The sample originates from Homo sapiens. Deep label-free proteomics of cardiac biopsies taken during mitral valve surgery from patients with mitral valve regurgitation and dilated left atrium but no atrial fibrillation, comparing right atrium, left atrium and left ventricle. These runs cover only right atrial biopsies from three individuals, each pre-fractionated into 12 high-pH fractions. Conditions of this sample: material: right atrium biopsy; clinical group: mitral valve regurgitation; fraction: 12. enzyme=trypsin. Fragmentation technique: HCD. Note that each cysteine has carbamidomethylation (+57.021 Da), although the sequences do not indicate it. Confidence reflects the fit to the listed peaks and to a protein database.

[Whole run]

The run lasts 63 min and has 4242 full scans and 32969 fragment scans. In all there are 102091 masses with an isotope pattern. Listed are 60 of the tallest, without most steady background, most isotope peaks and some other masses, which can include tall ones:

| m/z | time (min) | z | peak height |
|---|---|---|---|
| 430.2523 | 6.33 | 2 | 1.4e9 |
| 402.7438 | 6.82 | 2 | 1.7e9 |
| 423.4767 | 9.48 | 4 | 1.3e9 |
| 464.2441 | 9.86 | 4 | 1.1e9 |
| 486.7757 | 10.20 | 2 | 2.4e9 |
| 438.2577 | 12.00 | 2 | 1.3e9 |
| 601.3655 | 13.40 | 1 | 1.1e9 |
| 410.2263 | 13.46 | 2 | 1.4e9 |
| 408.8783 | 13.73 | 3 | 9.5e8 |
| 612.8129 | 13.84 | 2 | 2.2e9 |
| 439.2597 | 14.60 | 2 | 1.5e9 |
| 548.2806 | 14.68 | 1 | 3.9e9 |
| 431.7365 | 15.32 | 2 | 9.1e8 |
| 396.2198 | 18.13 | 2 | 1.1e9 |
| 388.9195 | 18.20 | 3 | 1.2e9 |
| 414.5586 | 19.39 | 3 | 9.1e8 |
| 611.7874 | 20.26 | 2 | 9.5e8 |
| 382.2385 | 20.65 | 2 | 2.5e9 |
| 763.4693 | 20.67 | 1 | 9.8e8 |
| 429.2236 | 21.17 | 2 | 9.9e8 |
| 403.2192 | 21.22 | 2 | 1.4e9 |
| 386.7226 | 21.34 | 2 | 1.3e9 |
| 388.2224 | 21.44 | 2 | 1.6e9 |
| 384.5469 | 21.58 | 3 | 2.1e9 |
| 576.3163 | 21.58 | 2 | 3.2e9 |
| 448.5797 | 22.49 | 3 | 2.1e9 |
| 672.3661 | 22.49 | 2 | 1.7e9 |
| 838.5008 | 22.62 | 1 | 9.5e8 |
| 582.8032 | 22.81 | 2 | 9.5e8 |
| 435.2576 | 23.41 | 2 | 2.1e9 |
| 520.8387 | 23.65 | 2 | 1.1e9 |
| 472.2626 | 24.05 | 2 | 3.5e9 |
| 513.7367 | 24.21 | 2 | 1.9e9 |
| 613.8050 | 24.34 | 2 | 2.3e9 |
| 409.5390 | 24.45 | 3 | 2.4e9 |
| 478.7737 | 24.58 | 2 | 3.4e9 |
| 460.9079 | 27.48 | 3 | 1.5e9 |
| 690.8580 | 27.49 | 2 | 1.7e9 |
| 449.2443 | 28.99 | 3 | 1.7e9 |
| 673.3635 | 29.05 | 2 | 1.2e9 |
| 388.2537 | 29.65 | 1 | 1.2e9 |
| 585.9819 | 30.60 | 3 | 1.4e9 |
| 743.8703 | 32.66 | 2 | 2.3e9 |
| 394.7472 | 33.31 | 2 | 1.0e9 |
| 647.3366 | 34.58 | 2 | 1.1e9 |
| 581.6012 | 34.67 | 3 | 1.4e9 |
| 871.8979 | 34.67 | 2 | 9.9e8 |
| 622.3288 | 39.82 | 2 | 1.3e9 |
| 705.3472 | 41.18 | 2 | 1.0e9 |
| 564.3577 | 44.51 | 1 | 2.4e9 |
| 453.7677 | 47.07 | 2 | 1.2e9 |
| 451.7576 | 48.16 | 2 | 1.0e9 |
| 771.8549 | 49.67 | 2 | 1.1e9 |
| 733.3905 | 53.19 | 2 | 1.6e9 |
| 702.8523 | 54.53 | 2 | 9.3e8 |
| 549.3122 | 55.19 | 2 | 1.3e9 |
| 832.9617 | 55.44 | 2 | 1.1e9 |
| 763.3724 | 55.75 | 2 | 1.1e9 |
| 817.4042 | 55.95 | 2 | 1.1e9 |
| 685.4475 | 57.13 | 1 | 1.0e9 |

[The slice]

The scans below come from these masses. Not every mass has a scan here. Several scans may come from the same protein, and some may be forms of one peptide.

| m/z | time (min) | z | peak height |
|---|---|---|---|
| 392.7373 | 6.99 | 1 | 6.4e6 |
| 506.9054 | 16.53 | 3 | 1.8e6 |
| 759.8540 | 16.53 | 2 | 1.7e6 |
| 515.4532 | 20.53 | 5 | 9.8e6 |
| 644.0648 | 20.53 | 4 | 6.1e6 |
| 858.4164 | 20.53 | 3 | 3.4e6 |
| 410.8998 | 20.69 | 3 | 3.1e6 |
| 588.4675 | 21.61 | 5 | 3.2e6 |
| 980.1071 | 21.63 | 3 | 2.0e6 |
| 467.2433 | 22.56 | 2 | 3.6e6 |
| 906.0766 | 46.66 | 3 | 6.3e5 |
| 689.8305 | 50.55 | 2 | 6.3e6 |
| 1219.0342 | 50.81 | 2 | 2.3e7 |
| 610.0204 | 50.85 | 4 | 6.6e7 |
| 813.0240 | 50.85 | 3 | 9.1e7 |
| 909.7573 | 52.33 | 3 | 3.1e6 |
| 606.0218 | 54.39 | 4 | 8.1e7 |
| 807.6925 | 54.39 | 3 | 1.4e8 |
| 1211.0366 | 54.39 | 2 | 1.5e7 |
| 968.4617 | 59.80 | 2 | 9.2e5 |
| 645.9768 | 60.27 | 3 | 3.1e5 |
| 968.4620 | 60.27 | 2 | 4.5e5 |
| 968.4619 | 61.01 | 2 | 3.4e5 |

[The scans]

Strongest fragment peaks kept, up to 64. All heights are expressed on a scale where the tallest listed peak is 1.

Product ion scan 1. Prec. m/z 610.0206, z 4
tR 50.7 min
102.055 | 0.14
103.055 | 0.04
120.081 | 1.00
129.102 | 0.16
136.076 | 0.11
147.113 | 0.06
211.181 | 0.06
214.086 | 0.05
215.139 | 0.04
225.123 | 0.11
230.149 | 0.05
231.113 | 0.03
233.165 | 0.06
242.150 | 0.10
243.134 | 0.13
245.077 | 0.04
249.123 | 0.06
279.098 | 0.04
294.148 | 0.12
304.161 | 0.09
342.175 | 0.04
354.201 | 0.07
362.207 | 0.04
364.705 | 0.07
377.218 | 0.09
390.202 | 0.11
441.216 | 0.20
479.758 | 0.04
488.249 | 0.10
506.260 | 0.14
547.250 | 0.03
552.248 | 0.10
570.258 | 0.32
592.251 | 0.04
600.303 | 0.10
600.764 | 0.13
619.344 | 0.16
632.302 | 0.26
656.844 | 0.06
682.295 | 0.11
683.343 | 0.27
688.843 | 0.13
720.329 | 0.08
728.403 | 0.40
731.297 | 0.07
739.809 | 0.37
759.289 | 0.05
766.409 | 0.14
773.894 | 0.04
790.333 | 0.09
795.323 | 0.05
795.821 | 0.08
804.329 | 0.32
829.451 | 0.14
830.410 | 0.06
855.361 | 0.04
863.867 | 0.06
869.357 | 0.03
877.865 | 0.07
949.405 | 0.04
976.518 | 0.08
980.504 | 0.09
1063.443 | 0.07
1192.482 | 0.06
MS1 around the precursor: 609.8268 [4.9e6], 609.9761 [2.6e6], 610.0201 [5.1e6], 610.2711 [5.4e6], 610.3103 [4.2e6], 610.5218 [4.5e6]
Candidates, best first:
- DGDKNNDGRIDYDEFLEFM(ox)K [99%]
Marked peaks: 147.113 = y1 +K | 294.148 = y2 +M(ox) | 441.216 = y3 +F | 570.258 = y4 +E | 683.343 = y5 +L | 342.175 = y5^2 | 830.410 = y6 +F | 759.289 = b7 | 600.764 = b11^2 | 682.295 = b12^2 +Y | 739.809 = b13^2 +D | 804.329 = b14^2 +E | 877.865 = b15^2 +F | 129.102 = y1-18 | 230.149 = y2-64 | 377.218 = y3-64 | 506.260 = y4-64 | 552.248 = y4-18 | 619.344 = y5-64 | 766.409 = y6-64 | 592.251 = b11-17^2 | 731.297 = b13-17^2 | 795.323 = b14-18^2 | 795.821 = b14-17^2 | 869.357 = b15-17^2 | 215.139 = internal LE-28 | 225.123 = internal LE-18 | 243.134 = internal LE | 245.077 = internal DE | 279.098 = internal DY | 390.202 = internal EFL | 102.055 = Imm-E | 120.081 = Imm-F | 136.076 = Imm-Y

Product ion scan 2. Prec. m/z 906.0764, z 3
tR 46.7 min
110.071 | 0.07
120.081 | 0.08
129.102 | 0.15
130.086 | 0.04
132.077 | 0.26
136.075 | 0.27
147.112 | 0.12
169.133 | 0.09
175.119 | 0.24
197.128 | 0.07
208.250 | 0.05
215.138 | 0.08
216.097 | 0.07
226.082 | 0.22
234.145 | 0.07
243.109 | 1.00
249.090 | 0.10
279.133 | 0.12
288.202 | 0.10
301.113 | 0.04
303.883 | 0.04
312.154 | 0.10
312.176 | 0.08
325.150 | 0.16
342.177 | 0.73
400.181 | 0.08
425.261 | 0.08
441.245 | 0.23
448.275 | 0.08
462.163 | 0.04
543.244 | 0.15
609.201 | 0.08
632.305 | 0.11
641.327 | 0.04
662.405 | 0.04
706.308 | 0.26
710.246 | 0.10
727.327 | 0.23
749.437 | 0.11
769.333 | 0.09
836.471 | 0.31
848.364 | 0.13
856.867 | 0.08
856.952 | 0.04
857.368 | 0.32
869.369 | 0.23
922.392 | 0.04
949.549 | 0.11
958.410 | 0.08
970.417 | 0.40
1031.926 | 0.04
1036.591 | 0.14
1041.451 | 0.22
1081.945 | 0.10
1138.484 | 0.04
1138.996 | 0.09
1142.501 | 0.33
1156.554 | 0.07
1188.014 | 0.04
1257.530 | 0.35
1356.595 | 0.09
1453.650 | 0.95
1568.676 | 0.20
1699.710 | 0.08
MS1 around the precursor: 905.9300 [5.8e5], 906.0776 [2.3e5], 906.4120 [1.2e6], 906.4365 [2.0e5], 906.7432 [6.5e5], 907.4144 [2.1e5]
Candidates, best first:
- NQVVLTM(ox)TNMDPVDTATYYCAHR [90%]
- NQVVLTMTNM(ox)DPVDTATYYCAHR [5%]
Too few site-determining ions to place the modification firmly.
Marked peaks for the leading candidate: 175.119 = y1 +R | 312.176 = y2 +H | 543.244 = y4 +CA | 706.308 = y5 +Y | 869.369 = y6 +Y | 970.417 = y7 +T | 1041.451 = y8 +A | 1142.501 = y9 +T | 1257.530 = y10 +D | 1356.595 = y11 +V | 1453.650 = y12 +P | 727.327 = y12^2 | 1568.676 = y13 +D | 1699.710 = y14 +M | 1081.945 = y18^2 | 1138.484 = y19^2 +L | 1188.014 = y20^2 +V | 243.109 = b2 +NQ | 342.177 = b3 +V | 441.245 = b4 +V | 226.082 = b2-17 | 325.150 = b3-17 | 169.133 = internal PV-28 | 197.128 = internal PV | 215.138 = internal LT | 216.097 = internal TN | 249.090 = internal TM(ox) | 312.154 = internal DPV | 462.163 = internal TNMD | 110.071 = Imm-H | 136.075 = Imm-Y
Likely co-fragmented peptide: VDNALQSGNSQESVTEQDSKDSTYSLSSTLTLSK (4+, m/z 905.68): 147.112 = y1 | 234.145 = y2 | 400.181 = b4 | 448.275 = y4 | 641.327 = b6 | 662.405 = y6 | 749.437 = y7 | 836.471 = y8 | 949.549 = y9 | 1036.591 = y10

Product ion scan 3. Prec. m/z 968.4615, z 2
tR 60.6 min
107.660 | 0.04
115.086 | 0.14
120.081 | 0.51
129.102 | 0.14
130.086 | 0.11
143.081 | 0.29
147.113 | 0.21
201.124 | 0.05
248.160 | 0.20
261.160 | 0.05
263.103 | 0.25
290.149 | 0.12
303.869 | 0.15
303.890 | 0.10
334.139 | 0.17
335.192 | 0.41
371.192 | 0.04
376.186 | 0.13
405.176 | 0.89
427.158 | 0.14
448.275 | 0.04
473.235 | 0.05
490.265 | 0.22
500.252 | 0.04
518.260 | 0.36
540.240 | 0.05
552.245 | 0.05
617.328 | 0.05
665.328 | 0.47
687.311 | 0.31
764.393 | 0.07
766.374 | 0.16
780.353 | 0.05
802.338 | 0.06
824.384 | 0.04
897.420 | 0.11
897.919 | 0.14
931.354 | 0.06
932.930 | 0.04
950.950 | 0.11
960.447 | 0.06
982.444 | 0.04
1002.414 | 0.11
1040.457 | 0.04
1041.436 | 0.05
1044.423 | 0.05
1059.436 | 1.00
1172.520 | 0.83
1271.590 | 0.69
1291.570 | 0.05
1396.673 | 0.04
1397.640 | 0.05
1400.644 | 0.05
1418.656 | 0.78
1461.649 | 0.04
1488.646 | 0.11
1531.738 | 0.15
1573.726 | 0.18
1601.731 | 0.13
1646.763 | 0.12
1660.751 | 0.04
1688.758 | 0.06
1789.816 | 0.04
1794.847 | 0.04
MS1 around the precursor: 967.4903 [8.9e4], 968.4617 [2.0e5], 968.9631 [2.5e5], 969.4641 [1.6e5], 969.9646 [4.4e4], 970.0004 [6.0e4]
Candidates, best first:
- AAFDIFVLGAEDGCISTK with a sodium ion in place of a proton (+21.982 Da); the site is not settled [90%]
Marked peaks: 147.113 = y1 +K | 248.160 = y2 +T | 335.192 = y3 +S | 448.275 = y4 +I | 802.338 = y7 +D(na)GC | 1002.414 = y9 +AE | 1059.436 = y10 +G | 1172.520 = y11 +L | 1418.656 = y13 +FV | 1531.738 = y14 +I | 766.374 = y14^2 | 1646.763 = y15 +D | 897.420 = y16^2 +F | 143.081 = b2 +AA | 290.149 = b3 +F | 405.176 = b4 +D | 518.260 = b5 +I | 665.328 = b6 +F | 764.393 = b7 +V | 1271.590 = b12 | 1488.646 = b14 +GC | 1601.731 = b15 +I | 1688.758 = b16 +S | 1789.816 = b17 +T | 129.102 = y1-18 | 130.086 = y1-17 | 1400.644 = y13-18 | 500.252 = b5-18 | 115.086 = a2 | 490.265 = a5 | 1573.726 = a15 | 201.124 = internal IS | 261.160 = internal IF | 263.103 = internal FD | 334.139 = internal AFD | 371.192 = internal LGAE | 376.186 = internal FDI | 120.081 = Imm-F | 897.919 = y16^2 isotope

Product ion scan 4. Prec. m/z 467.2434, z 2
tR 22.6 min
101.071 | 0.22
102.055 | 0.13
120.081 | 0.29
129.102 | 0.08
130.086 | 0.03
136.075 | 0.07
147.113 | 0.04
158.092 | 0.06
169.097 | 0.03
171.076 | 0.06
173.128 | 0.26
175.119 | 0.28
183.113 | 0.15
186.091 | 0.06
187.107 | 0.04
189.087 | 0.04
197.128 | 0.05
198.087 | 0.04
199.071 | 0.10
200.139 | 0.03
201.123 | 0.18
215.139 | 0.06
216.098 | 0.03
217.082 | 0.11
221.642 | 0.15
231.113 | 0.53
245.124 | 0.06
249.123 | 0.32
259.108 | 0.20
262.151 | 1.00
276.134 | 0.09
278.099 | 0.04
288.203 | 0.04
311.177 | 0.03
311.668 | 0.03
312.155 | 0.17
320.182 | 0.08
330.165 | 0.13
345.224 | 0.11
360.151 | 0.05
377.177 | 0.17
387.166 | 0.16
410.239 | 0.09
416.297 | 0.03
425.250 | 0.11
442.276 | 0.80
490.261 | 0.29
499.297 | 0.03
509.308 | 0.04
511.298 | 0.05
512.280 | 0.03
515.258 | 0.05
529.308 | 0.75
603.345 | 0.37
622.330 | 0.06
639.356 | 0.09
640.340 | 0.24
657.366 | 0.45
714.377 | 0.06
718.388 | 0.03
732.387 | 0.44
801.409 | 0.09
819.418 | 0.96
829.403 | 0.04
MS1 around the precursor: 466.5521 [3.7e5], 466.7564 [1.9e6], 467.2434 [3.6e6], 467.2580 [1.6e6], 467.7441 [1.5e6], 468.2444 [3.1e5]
Candidates, best first:
- EFQSPGLR [99%]
Marked peaks: 175.119 = y1 +R | 288.203 = y2 +L | 345.224 = y3 +G | 442.276 = y4 +P | 221.642 = y4^2 | 529.308 = y5 +S | 657.366 = y6 +Q | 158.092 = y1-17 | 425.250 = y4-17 | 511.298 = y5-18 | 512.280 = y5-17 | 639.356 = y6-18 | 640.340 = y6-17 | 320.182 = y6-18^2 | 259.108 = b2-18 | 387.166 = b3-18 | 102.055 = a1 | 249.123 = a2 | 377.177 = a3 | 198.087 = internal QS-18 | 216.098 = internal QS | 276.134 = internal FQ | 101.071 = Imm-Q | 120.081 = Imm-F
Likely co-fragmented peptide: ISEIIDSR (2+, m/z 466.76): 201.123 = b2 | 262.151 = y2 | 330.165 = b3 | 490.261 = y4 | 603.345 = y5 | 732.387 = y6 | 819.418 = y7

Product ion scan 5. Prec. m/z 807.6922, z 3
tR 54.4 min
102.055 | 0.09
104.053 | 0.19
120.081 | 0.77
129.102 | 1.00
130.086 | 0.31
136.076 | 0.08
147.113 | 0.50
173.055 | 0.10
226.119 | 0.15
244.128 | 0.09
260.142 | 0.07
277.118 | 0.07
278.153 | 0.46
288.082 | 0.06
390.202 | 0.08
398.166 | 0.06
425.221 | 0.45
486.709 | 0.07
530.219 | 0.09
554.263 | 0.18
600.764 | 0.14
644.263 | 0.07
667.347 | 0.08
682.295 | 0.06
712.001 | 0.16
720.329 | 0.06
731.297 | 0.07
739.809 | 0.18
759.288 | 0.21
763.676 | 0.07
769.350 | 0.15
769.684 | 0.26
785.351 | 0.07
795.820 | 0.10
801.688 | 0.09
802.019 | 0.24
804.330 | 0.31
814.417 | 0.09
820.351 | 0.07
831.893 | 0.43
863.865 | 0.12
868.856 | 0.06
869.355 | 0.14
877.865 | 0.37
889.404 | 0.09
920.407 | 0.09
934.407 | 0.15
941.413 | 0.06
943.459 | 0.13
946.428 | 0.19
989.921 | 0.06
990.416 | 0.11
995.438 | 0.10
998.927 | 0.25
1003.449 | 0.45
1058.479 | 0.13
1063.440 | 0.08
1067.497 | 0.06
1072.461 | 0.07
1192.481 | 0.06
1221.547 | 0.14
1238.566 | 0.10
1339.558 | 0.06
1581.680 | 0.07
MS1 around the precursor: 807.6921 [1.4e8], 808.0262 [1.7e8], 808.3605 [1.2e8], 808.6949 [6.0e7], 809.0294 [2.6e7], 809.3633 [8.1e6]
Against scan 1, this peptide measures about 16.00 Da lighter. The peaks in common include scan 1's b7, b11^2, b12^2, b13^2, b14^2, b15^2 and y1. Moved by the same mass: that scan's y2 to 278.153, y3 to 425.221, y4 to 554.263, y5 to 667.347, y6 to 814.417.
Candidates, best first:
- DGDKNNDGRIDYDEFLEFMK [99%]
Marked peaks: 147.113 = y1 +K | 278.153 = y2 +M | 425.221 = y3 +F | 554.263 = y4 +E | 667.347 = y5 +L | 814.417 = y6 +F | 943.459 = y7 +E | 1058.479 = y8 +D | 1221.547 = y9 +Y | 831.893 = y13^2 | 889.404 = y14^2 +D | 946.428 = y15^2 +N | 1003.449 = y16^2 +N | 1067.497 = y17^2 +K | 712.001 = y17^3 | 769.350 = y19^3 +GD | 173.055 = b2 +DG | 288.082 = b3 +D | 530.219 = b5 +KN | 644.263 = b6 +N | 759.288 = b7 +D | 486.709 = b9^2 +GR | 600.764 = b11^2 +ID | 682.295 = b12^2 +Y | 739.809 = b13^2 +D | 804.330 = b14^2 +E | 877.865 = b15^2 +F | 934.407 = b16^2 +L | 998.927 = b17^2 +E | 1072.461 = b18^2 +F | 129.102 = y1-18 | 130.086 = y1-17 | 260.142 = y2-18 | 398.166 = b4-18 | 731.297 = b13-17^2 | 795.820 = b14-17^2 | 868.856 = b15-18^2 | 869.355 = b15-17^2 | 989.921 = b17-18^2 | 990.416 = b17-17^2 | 801.688 = precursor-18^3 | 802.019 = precursor-17^3 | 244.128 = internal DK | 277.118 = internal EF | 390.202 = internal EFL | 102.055 = Imm-E | 104.053 = Imm-M | 120.081 = Imm-F | 136.076 = Imm-Y | 769.684 = y19^3 isotope

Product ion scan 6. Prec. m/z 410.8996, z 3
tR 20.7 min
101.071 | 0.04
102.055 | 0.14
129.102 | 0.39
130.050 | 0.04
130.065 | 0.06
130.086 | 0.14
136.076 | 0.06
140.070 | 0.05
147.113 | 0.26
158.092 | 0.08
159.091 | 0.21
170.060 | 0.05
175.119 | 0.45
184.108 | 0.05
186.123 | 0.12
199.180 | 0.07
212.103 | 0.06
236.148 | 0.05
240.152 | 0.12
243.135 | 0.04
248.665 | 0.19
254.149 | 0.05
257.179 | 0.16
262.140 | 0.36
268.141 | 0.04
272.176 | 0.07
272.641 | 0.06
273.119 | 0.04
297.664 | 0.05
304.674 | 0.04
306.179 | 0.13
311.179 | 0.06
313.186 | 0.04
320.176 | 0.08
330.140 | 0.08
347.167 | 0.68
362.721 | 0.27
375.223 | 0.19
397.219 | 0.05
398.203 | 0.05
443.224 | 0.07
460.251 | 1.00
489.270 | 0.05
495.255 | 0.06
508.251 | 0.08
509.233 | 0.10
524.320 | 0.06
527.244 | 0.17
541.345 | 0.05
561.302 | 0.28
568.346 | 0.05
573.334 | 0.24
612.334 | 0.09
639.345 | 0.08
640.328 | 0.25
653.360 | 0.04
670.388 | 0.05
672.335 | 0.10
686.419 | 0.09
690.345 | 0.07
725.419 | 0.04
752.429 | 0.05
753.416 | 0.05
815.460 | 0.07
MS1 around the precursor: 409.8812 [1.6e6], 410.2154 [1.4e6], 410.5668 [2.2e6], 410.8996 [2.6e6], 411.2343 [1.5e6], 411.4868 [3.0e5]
Candidates, best first:
- KKGNLEWLDK [99%]
Marked peaks: 147.113 = y1 +K | 262.140 = y2 +D | 375.223 = y3 +L | 561.302 = y4 +W | 690.345 = y5 +E | 129.102 = b2^2 +KK | 541.345 = b5 +GNL | 670.388 = b6 +E | 130.086 = y1-17 | 272.641 = y4-17^2 | 672.335 = y5-18 | 524.320 = b5-17 | 653.360 = b6-17 | 102.055 = Imm-E | 159.091 = Imm-W

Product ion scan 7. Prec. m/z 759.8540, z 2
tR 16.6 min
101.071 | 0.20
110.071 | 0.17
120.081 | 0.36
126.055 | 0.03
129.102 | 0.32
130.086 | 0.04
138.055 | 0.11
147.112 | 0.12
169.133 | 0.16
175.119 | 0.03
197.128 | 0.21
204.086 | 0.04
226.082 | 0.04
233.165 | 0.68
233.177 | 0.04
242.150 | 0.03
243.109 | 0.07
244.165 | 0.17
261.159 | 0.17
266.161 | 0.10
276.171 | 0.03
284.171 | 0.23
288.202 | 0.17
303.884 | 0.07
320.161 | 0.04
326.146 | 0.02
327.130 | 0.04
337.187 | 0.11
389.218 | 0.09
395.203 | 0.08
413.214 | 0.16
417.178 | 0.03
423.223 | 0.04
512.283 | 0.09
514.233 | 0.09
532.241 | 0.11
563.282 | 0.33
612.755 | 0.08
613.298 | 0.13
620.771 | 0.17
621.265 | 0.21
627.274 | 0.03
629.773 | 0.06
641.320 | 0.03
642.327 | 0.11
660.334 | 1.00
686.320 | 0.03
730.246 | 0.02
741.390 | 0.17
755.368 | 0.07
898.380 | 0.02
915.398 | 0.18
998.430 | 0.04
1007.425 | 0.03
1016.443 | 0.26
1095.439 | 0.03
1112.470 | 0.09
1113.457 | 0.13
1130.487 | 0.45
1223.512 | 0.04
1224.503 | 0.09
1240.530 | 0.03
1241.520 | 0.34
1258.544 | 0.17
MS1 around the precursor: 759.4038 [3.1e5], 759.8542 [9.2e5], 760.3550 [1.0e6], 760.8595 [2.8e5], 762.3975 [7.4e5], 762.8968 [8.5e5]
Candidates, best first:
- FIQNTCNEVEHK [99%]
Marked peaks: 147.112 = y1 +K | 284.171 = y2 +H | 413.214 = y3 +E | 512.283 = y4 +V | 641.320 = y5 +E | 755.368 = y6 +N | 915.398 = y7 +C | 1016.443 = y8 +T | 1130.487 = y9 +N | 1258.544 = y10 +Q | 629.773 = y10^2 | 686.320 = y11^2 +I | 261.159 = b2 +FI | 389.218 = b3 +Q | 1007.425 = b8 | 129.102 = y1-18 | 130.086 = y1-17 | 266.161 = y2-18 | 395.203 = y3-18 | 898.380 = y7-17 | 998.430 = y8-18 | 1112.470 = y9-18 | 1113.457 = y9-17 | 1240.530 = y10-18 | 1241.520 = y10-17 | 620.771 = y10-18^2 | 621.265 = y10-17^2 | 233.165 = a2 | 242.150 = internal IQ | 243.109 = internal QN | 101.071 = Imm-Q | 110.071 = Imm-H | 120.081 = Imm-F

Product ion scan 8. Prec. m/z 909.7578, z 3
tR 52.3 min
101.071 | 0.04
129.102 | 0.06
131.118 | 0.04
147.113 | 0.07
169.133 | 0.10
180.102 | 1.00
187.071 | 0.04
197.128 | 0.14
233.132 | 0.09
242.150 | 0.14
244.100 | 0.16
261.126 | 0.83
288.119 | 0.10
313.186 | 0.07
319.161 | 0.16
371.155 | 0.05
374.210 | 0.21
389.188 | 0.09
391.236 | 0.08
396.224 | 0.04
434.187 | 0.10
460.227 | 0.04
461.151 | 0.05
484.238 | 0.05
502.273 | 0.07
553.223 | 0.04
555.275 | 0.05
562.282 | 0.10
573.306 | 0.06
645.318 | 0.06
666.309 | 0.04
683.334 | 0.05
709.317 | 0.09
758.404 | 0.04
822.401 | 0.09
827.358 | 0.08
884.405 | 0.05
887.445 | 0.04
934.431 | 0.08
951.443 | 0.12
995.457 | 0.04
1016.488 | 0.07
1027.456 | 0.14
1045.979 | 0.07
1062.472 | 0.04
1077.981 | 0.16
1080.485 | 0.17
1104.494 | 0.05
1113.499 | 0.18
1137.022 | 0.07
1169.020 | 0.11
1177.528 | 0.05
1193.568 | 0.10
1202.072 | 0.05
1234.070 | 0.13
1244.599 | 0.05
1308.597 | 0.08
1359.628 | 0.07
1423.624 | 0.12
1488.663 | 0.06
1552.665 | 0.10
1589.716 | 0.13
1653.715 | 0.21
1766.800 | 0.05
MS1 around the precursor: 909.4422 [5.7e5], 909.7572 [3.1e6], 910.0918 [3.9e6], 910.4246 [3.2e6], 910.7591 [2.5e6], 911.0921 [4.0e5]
Candidates, best first:
- IM(ox)LQATGETITEDDIEELM(ox)KDGDK [99%]
Marked peaks: 147.113 = y1 +K | 319.161 = y3 +GD | 434.187 = y4 +D | 562.282 = y5 +K | 709.317 = y6 +M(ox) | 822.401 = y7 +L | 951.443 = y8 +E | 1080.485 = y9 +E | 1193.568 = y10 +I | 1308.597 = y11 +D | 1423.624 = y12 +D | 1552.665 = y13 +E | 1653.715 = y14 +T | 827.358 = y14^2 | 1766.800 = y15 +I | 934.431 = y16^2 +T | 1027.456 = y18^2 +GE | 1077.981 = y19^2 +T | 1113.499 = y20^2 +A | 1177.528 = y21^2 +Q | 1234.070 = y22^2 +L | 261.126 = b2 +IM(ox) | 374.210 = b3 +L | 502.273 = b4 +Q | 573.306 = b5 +A | 129.102 = y1-18 | 645.318 = y6-64 | 758.404 = y7-64 | 887.445 = y8-64 | 1016.488 = y9-64 | 1062.472 = y9-18 | 1244.599 = y11-64 | 1359.628 = y12-64 | 1488.663 = y13-64 | 1589.716 = y14-64 | 995.457 = y18-64^2 | 1045.979 = y19-64^2 | 1104.494 = y20-18^2 | 1169.020 = y21-17^2 | 1202.072 = y22-64^2 | 197.128 = b2-64 | 233.132 = a2 | 187.071 = internal GE | 242.150 = internal LQ | 288.119 = internal TGE | 313.186 = internal LQA | 461.151 = internal TEDD | 101.071 = Imm-Q

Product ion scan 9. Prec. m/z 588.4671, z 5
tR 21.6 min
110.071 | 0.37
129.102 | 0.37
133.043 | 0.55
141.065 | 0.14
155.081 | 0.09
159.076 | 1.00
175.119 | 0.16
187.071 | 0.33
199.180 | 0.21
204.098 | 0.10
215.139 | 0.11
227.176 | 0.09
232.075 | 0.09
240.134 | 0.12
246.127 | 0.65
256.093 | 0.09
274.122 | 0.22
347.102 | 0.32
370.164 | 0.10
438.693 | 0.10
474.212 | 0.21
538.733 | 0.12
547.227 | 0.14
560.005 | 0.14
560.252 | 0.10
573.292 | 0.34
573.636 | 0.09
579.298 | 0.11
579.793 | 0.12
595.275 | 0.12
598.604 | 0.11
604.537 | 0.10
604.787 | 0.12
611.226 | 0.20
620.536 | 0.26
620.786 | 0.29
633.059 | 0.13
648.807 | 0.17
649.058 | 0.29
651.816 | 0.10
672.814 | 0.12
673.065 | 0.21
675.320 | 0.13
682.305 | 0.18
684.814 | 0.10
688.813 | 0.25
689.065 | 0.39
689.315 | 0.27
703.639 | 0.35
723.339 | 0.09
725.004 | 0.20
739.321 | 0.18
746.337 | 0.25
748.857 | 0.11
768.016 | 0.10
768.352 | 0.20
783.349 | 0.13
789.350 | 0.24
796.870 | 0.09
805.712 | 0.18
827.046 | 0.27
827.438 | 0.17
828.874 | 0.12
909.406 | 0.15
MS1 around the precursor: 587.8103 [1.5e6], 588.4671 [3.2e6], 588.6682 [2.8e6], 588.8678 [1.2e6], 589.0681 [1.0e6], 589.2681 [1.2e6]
Candidates, best first:
- DACIIEKGEEHCGHLIEAHKECM(ox)R [99%]
Marked peaks: 175.119 = y1 +R | 611.226 = y4 +ECM(ox) | 739.321 = y5 +K | 370.164 = y5^2 | 438.693 = y6^2 +H | 474.212 = y7^2 +A | 538.733 = y8^2 +E | 595.275 = y9^2 +I | 651.816 = y10^2 +L | 748.857 = y12^2 +GH | 828.874 = y13^2 +C | 598.604 = y14^3 +H | 703.639 = y17^3 +GEE | 746.337 = y18^3 +K | 789.350 = y19^3 +E | 827.046 = y20^3 +I | 187.071 = b2 +DA | 347.102 = b3 +C | 547.227 = y4-64 | 675.320 = y5-64 | 796.870 = y13-64^2 | 159.076 = a2 | 110.071 = Imm-H | 133.043 = Imm-C(cam)

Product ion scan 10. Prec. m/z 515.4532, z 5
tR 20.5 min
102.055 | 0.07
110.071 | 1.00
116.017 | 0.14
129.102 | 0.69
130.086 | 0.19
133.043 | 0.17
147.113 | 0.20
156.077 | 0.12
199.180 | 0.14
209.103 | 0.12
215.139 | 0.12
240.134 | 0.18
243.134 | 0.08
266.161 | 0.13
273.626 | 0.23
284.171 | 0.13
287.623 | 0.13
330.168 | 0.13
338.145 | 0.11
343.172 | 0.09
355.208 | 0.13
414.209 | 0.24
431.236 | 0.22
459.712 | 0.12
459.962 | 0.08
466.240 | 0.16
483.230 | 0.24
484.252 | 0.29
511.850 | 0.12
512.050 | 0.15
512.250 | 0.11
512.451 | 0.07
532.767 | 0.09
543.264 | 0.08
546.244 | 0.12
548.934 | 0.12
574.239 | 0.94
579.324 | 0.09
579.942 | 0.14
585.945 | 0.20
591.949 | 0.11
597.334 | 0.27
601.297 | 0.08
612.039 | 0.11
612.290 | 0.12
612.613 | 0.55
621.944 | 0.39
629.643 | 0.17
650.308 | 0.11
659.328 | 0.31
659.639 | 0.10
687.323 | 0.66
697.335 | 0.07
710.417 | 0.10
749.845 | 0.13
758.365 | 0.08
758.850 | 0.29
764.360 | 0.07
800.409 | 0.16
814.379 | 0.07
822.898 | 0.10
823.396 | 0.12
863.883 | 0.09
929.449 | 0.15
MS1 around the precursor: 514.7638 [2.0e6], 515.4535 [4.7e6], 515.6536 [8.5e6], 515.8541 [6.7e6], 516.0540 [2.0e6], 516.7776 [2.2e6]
Candidates, best first:
- ARDACIIEKGEEHCGHLIEAHK [99%]
Marked peaks: 147.113 = y1 +K | 284.171 = y2 +H | 355.208 = y3 +A | 484.252 = y4 +E | 597.334 = y5 +I | 710.417 = y6 +L | 532.767 = y9^2 +CGH | 601.297 = y10^2 +H | 758.850 = y13^2 +GEE | 822.898 = y14^2 +K | 548.934 = y14^3 | 591.949 = y15^3 +E | 629.643 = y16^3 +I | 343.172 = b3 +ARD | 414.209 = b4 +A | 574.239 = b5 +C | 287.623 = b5^2 | 687.323 = b6 +I | 800.409 = b7 +I | 929.449 = b8 +E | 863.883 = b15^2 | 621.944 = b16^3 +H | 659.639 = b17^3 +L | 697.335 = b18^3 +I | 129.102 = y1-18 | 130.086 = y1-17 | 266.161 = y2-18 | 466.240 = y4-18 | 579.324 = y5-18 | 749.845 = y13-18^2 | 814.379 = y14-17^2 | 546.244 = a5 | 659.328 = a6 | 511.850 = precursor-18^5 | 512.050 = precursor-17^5 | 209.103 = internal AH | 215.139 = internal IE-28 | 243.134 = internal IE | 338.145 = internal EAH | 102.055 = Imm-E | 110.071 = Imm-H | 133.043 = Imm-C(cam) | 512.250 = precursor-17^5 isotope | 512.451 = precursor-17^5 2nd isotope | 823.396 = y14^2 isotope

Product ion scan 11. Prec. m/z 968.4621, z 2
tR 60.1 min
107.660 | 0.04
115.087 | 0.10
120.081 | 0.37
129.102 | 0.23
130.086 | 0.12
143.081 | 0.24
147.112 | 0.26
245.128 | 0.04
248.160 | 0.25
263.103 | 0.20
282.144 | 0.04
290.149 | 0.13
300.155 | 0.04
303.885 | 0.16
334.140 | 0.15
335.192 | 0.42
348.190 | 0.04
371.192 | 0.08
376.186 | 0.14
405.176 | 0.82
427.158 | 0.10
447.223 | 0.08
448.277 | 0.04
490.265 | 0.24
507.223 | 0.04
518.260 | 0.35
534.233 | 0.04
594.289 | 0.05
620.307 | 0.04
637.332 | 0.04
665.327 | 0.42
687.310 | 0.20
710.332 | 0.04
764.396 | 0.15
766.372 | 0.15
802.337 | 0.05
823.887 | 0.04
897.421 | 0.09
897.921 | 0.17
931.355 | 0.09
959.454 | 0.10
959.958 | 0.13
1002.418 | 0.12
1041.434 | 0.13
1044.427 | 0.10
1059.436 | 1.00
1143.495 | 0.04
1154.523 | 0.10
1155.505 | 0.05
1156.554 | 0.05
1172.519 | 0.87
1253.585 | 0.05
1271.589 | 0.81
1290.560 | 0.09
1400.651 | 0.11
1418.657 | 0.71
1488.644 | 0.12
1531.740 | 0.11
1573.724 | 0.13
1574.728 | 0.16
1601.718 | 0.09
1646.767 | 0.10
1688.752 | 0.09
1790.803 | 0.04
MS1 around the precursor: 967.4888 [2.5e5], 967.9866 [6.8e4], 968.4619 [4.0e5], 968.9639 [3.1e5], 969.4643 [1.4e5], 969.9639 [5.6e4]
The same precursor as scan 3. A modification may sit on another residue here, which would move the fragments between the two sites. Recurring here: scan 3's y9, y10, y11, y13, y14, y14^2, y15 and y16^2.
Candidates, best first:
- AAFDIFVLGAEDGCISTK and a sodium ion in place of a proton (+21.982 Da), position not fixed by the fragments [90%]
Marked peaks: 147.112 = y1 +K | 248.160 = y2 +T | 335.192 = y3 +S | 448.277 = y4 +I | 1002.418 = y9 | 1059.436 = y10 +G | 1172.519 = y11 +L | 1418.657 = y13 +FV | 1531.740 = y14 +I | 766.372 = y14^2 | 1646.767 = y15 +D | 823.887 = y15^2 | 897.421 = y16^2 +F | 143.081 = b2 +AA | 290.149 = b3 +F | 405.176 = b4 +D | 518.260 = b5 +I | 665.327 = b6 +F | 764.396 = b7 +V | 1156.554 = b11 | 1271.589 = b12 +D | 1488.644 = b14 +GC | 1601.718 = b15 +I | 1688.752 = b16 +S | 129.102 = y1-18 | 130.086 = y1-17 | 1041.434 = y10-18 | 1400.651 = y13-18 | 1253.585 = b12-18 | 115.087 = a2 | 490.265 = a5 | 637.332 = a6 | 1573.724 = a15 | 959.454 = precursor-18^2 | 263.103 = internal FD | 334.140 = internal AFD | 376.186 = internal FDI | 447.223 = internal AFDI | 120.081 = Imm-F | 897.921 = y16^2 isotope | 959.958 = precursor-18^2 isotope | 1574.728 = a15 isotope

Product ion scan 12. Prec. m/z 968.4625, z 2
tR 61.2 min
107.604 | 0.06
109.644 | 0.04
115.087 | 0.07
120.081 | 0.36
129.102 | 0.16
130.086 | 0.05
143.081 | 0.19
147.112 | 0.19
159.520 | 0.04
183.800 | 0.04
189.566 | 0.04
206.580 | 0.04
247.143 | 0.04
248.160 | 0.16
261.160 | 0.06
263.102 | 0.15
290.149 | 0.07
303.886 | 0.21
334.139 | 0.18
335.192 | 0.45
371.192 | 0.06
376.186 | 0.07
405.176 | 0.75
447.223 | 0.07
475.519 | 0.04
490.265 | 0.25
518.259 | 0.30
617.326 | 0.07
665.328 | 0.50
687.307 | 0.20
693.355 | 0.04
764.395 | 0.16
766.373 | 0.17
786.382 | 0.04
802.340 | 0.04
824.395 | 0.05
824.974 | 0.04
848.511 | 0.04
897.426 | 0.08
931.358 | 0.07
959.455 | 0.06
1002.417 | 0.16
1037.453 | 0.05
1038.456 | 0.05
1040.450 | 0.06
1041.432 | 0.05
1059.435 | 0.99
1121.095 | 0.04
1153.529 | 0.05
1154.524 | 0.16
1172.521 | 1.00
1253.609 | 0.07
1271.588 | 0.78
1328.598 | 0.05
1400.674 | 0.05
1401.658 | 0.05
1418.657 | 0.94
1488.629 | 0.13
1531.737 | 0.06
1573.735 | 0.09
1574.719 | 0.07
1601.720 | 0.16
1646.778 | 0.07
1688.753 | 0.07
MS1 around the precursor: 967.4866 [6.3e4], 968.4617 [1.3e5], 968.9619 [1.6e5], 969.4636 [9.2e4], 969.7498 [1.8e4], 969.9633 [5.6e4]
The same precursor as scan 11. A modification may sit on another residue here, which would move the fragments between the two sites. Shared peaks include scan 11's y9, y10, y11, y13, y14, y14^2, y15 and y16^2.
Candidates, best first:
- AAFDIFVLGAEDGCISTK with a sodium ion in place of a proton (+21.982 Da); the site is not settled [90%]
Marked peaks: 147.112 = y1 +K | 248.160 = y2 +T | 335.192 = y3 +S | 802.340 = y7 | 1002.417 = y9 +AE | 1059.435 = y10 +G | 1172.521 = y11 +L | 1418.657 = y13 +FV | 1531.737 = y14 +I | 766.373 = y14^2 | 1646.778 = y15 +D | 897.426 = y16^2 +F | 143.081 = b2 +AA | 290.149 = b3 +F | 405.176 = b4 +D | 518.259 = b5 +I | 665.328 = b6 +F | 764.395 = b7 +V | 1271.588 = b12 | 1488.629 = b14 +GC | 1601.720 = b15 +I | 1688.753 = b16 +S | 129.102 = y1-18 | 130.086 = y1-17 | 1041.432 = y10-18 | 115.087 = a2 | 490.265 = a5 | 1573.735 = a15 | 959.455 = precursor-18^2 | 247.143 = internal FV | 261.160 = internal IF | 263.102 = internal FD | 334.139 = internal AFD | 371.192 = internal LGAE | 376.186 = internal FDI | 447.223 = internal AFDI | 120.081 = Imm-F

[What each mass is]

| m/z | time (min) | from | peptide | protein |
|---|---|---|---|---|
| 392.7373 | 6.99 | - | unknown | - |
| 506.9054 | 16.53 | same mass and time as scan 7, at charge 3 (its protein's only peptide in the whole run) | FIQNTCNEVEHK | SYNE2 (rests on one peptide) |
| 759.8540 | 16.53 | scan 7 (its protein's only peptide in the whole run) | FIQNTCNEVEHK | SYNE2 (rests on one peptide) |
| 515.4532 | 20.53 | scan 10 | ARDACIIEKGEEHCGHLIEAHK | COX17 |
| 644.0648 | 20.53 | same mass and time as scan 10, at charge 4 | ARDACIIEKGEEHCGHLIEAHK | COX17 |
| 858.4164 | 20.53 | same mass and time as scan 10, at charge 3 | ARDACIIEKGEEHCGHLIEAHK | COX17 |
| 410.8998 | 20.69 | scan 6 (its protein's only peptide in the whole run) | KKGNLEWLDK | VPS25 (rests on one peptide) |
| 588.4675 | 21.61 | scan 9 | DACIIEKGEEHCGHLIEAHKECM(ox)R | COX17 |
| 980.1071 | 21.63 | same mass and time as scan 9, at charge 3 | DACIIEKGEEHCGHLIEAHKECM(ox)R | COX17 |
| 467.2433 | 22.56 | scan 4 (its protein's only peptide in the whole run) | EFQSPGLR | SMIM8 (rests on one peptide) |
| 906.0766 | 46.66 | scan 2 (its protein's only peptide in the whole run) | NQVVLTM(ox)TNMDPVDTATYYCAHR (site uncertain) | IGHV2-5 (rests on one peptide) |
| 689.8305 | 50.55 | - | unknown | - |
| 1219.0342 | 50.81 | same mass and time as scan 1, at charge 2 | DGDKNNDGRIDYDEFLEFM(ox)K | TNNC1 |
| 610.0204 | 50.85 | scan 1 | DGDKNNDGRIDYDEFLEFM(ox)K | TNNC1 |
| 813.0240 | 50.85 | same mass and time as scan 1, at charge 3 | DGDKNNDGRIDYDEFLEFM(ox)K | TNNC1 |
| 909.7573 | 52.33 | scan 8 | IM(ox)LQATGETITEDDIEELM(ox)KDGDK | TNNC1 |
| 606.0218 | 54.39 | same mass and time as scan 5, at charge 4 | DGDKNNDGRIDYDEFLEFMK | TNNC1 |
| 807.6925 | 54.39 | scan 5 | DGDKNNDGRIDYDEFLEFMK | TNNC1 |
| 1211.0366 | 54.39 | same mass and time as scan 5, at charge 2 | DGDKNNDGRIDYDEFLEFMK | TNNC1 |
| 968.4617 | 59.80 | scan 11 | AAFDIFVLGAEDGCISTK with a sodium ion in place of a proton (+21.982 Da); the site is not settled | TNNC1 |
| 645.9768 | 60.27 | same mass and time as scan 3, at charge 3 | AAFDIFVLGAEDGCISTK plus a sodium ion in place of a proton (+21.982 Da), site not determined | TNNC1 |
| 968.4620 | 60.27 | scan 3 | AAFDIFVLGAEDGCISTK + a sodium ion in place of a proton (+21.982 Da) (site open) | TNNC1 |
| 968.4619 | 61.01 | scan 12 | AAFDIFVLGAEDGCISTK with a sodium ion in place of a proton (+21.982 Da); the site is not settled | TNNC1 |

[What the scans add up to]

- Scans 1, 3, 5, 8, 11 and 12: 3 peptides of Troponin C, slow skeletal and cardiac muscles (TNNC1, P63316). These scans cover residues 22-39 and 119-158 of its 161 residues.
- Scans 9 and 10: 2 peptides of Cytochrome c oxidase copper chaperone (COX17, Q14061). These scans cover residues 32-57 of its 63 residues.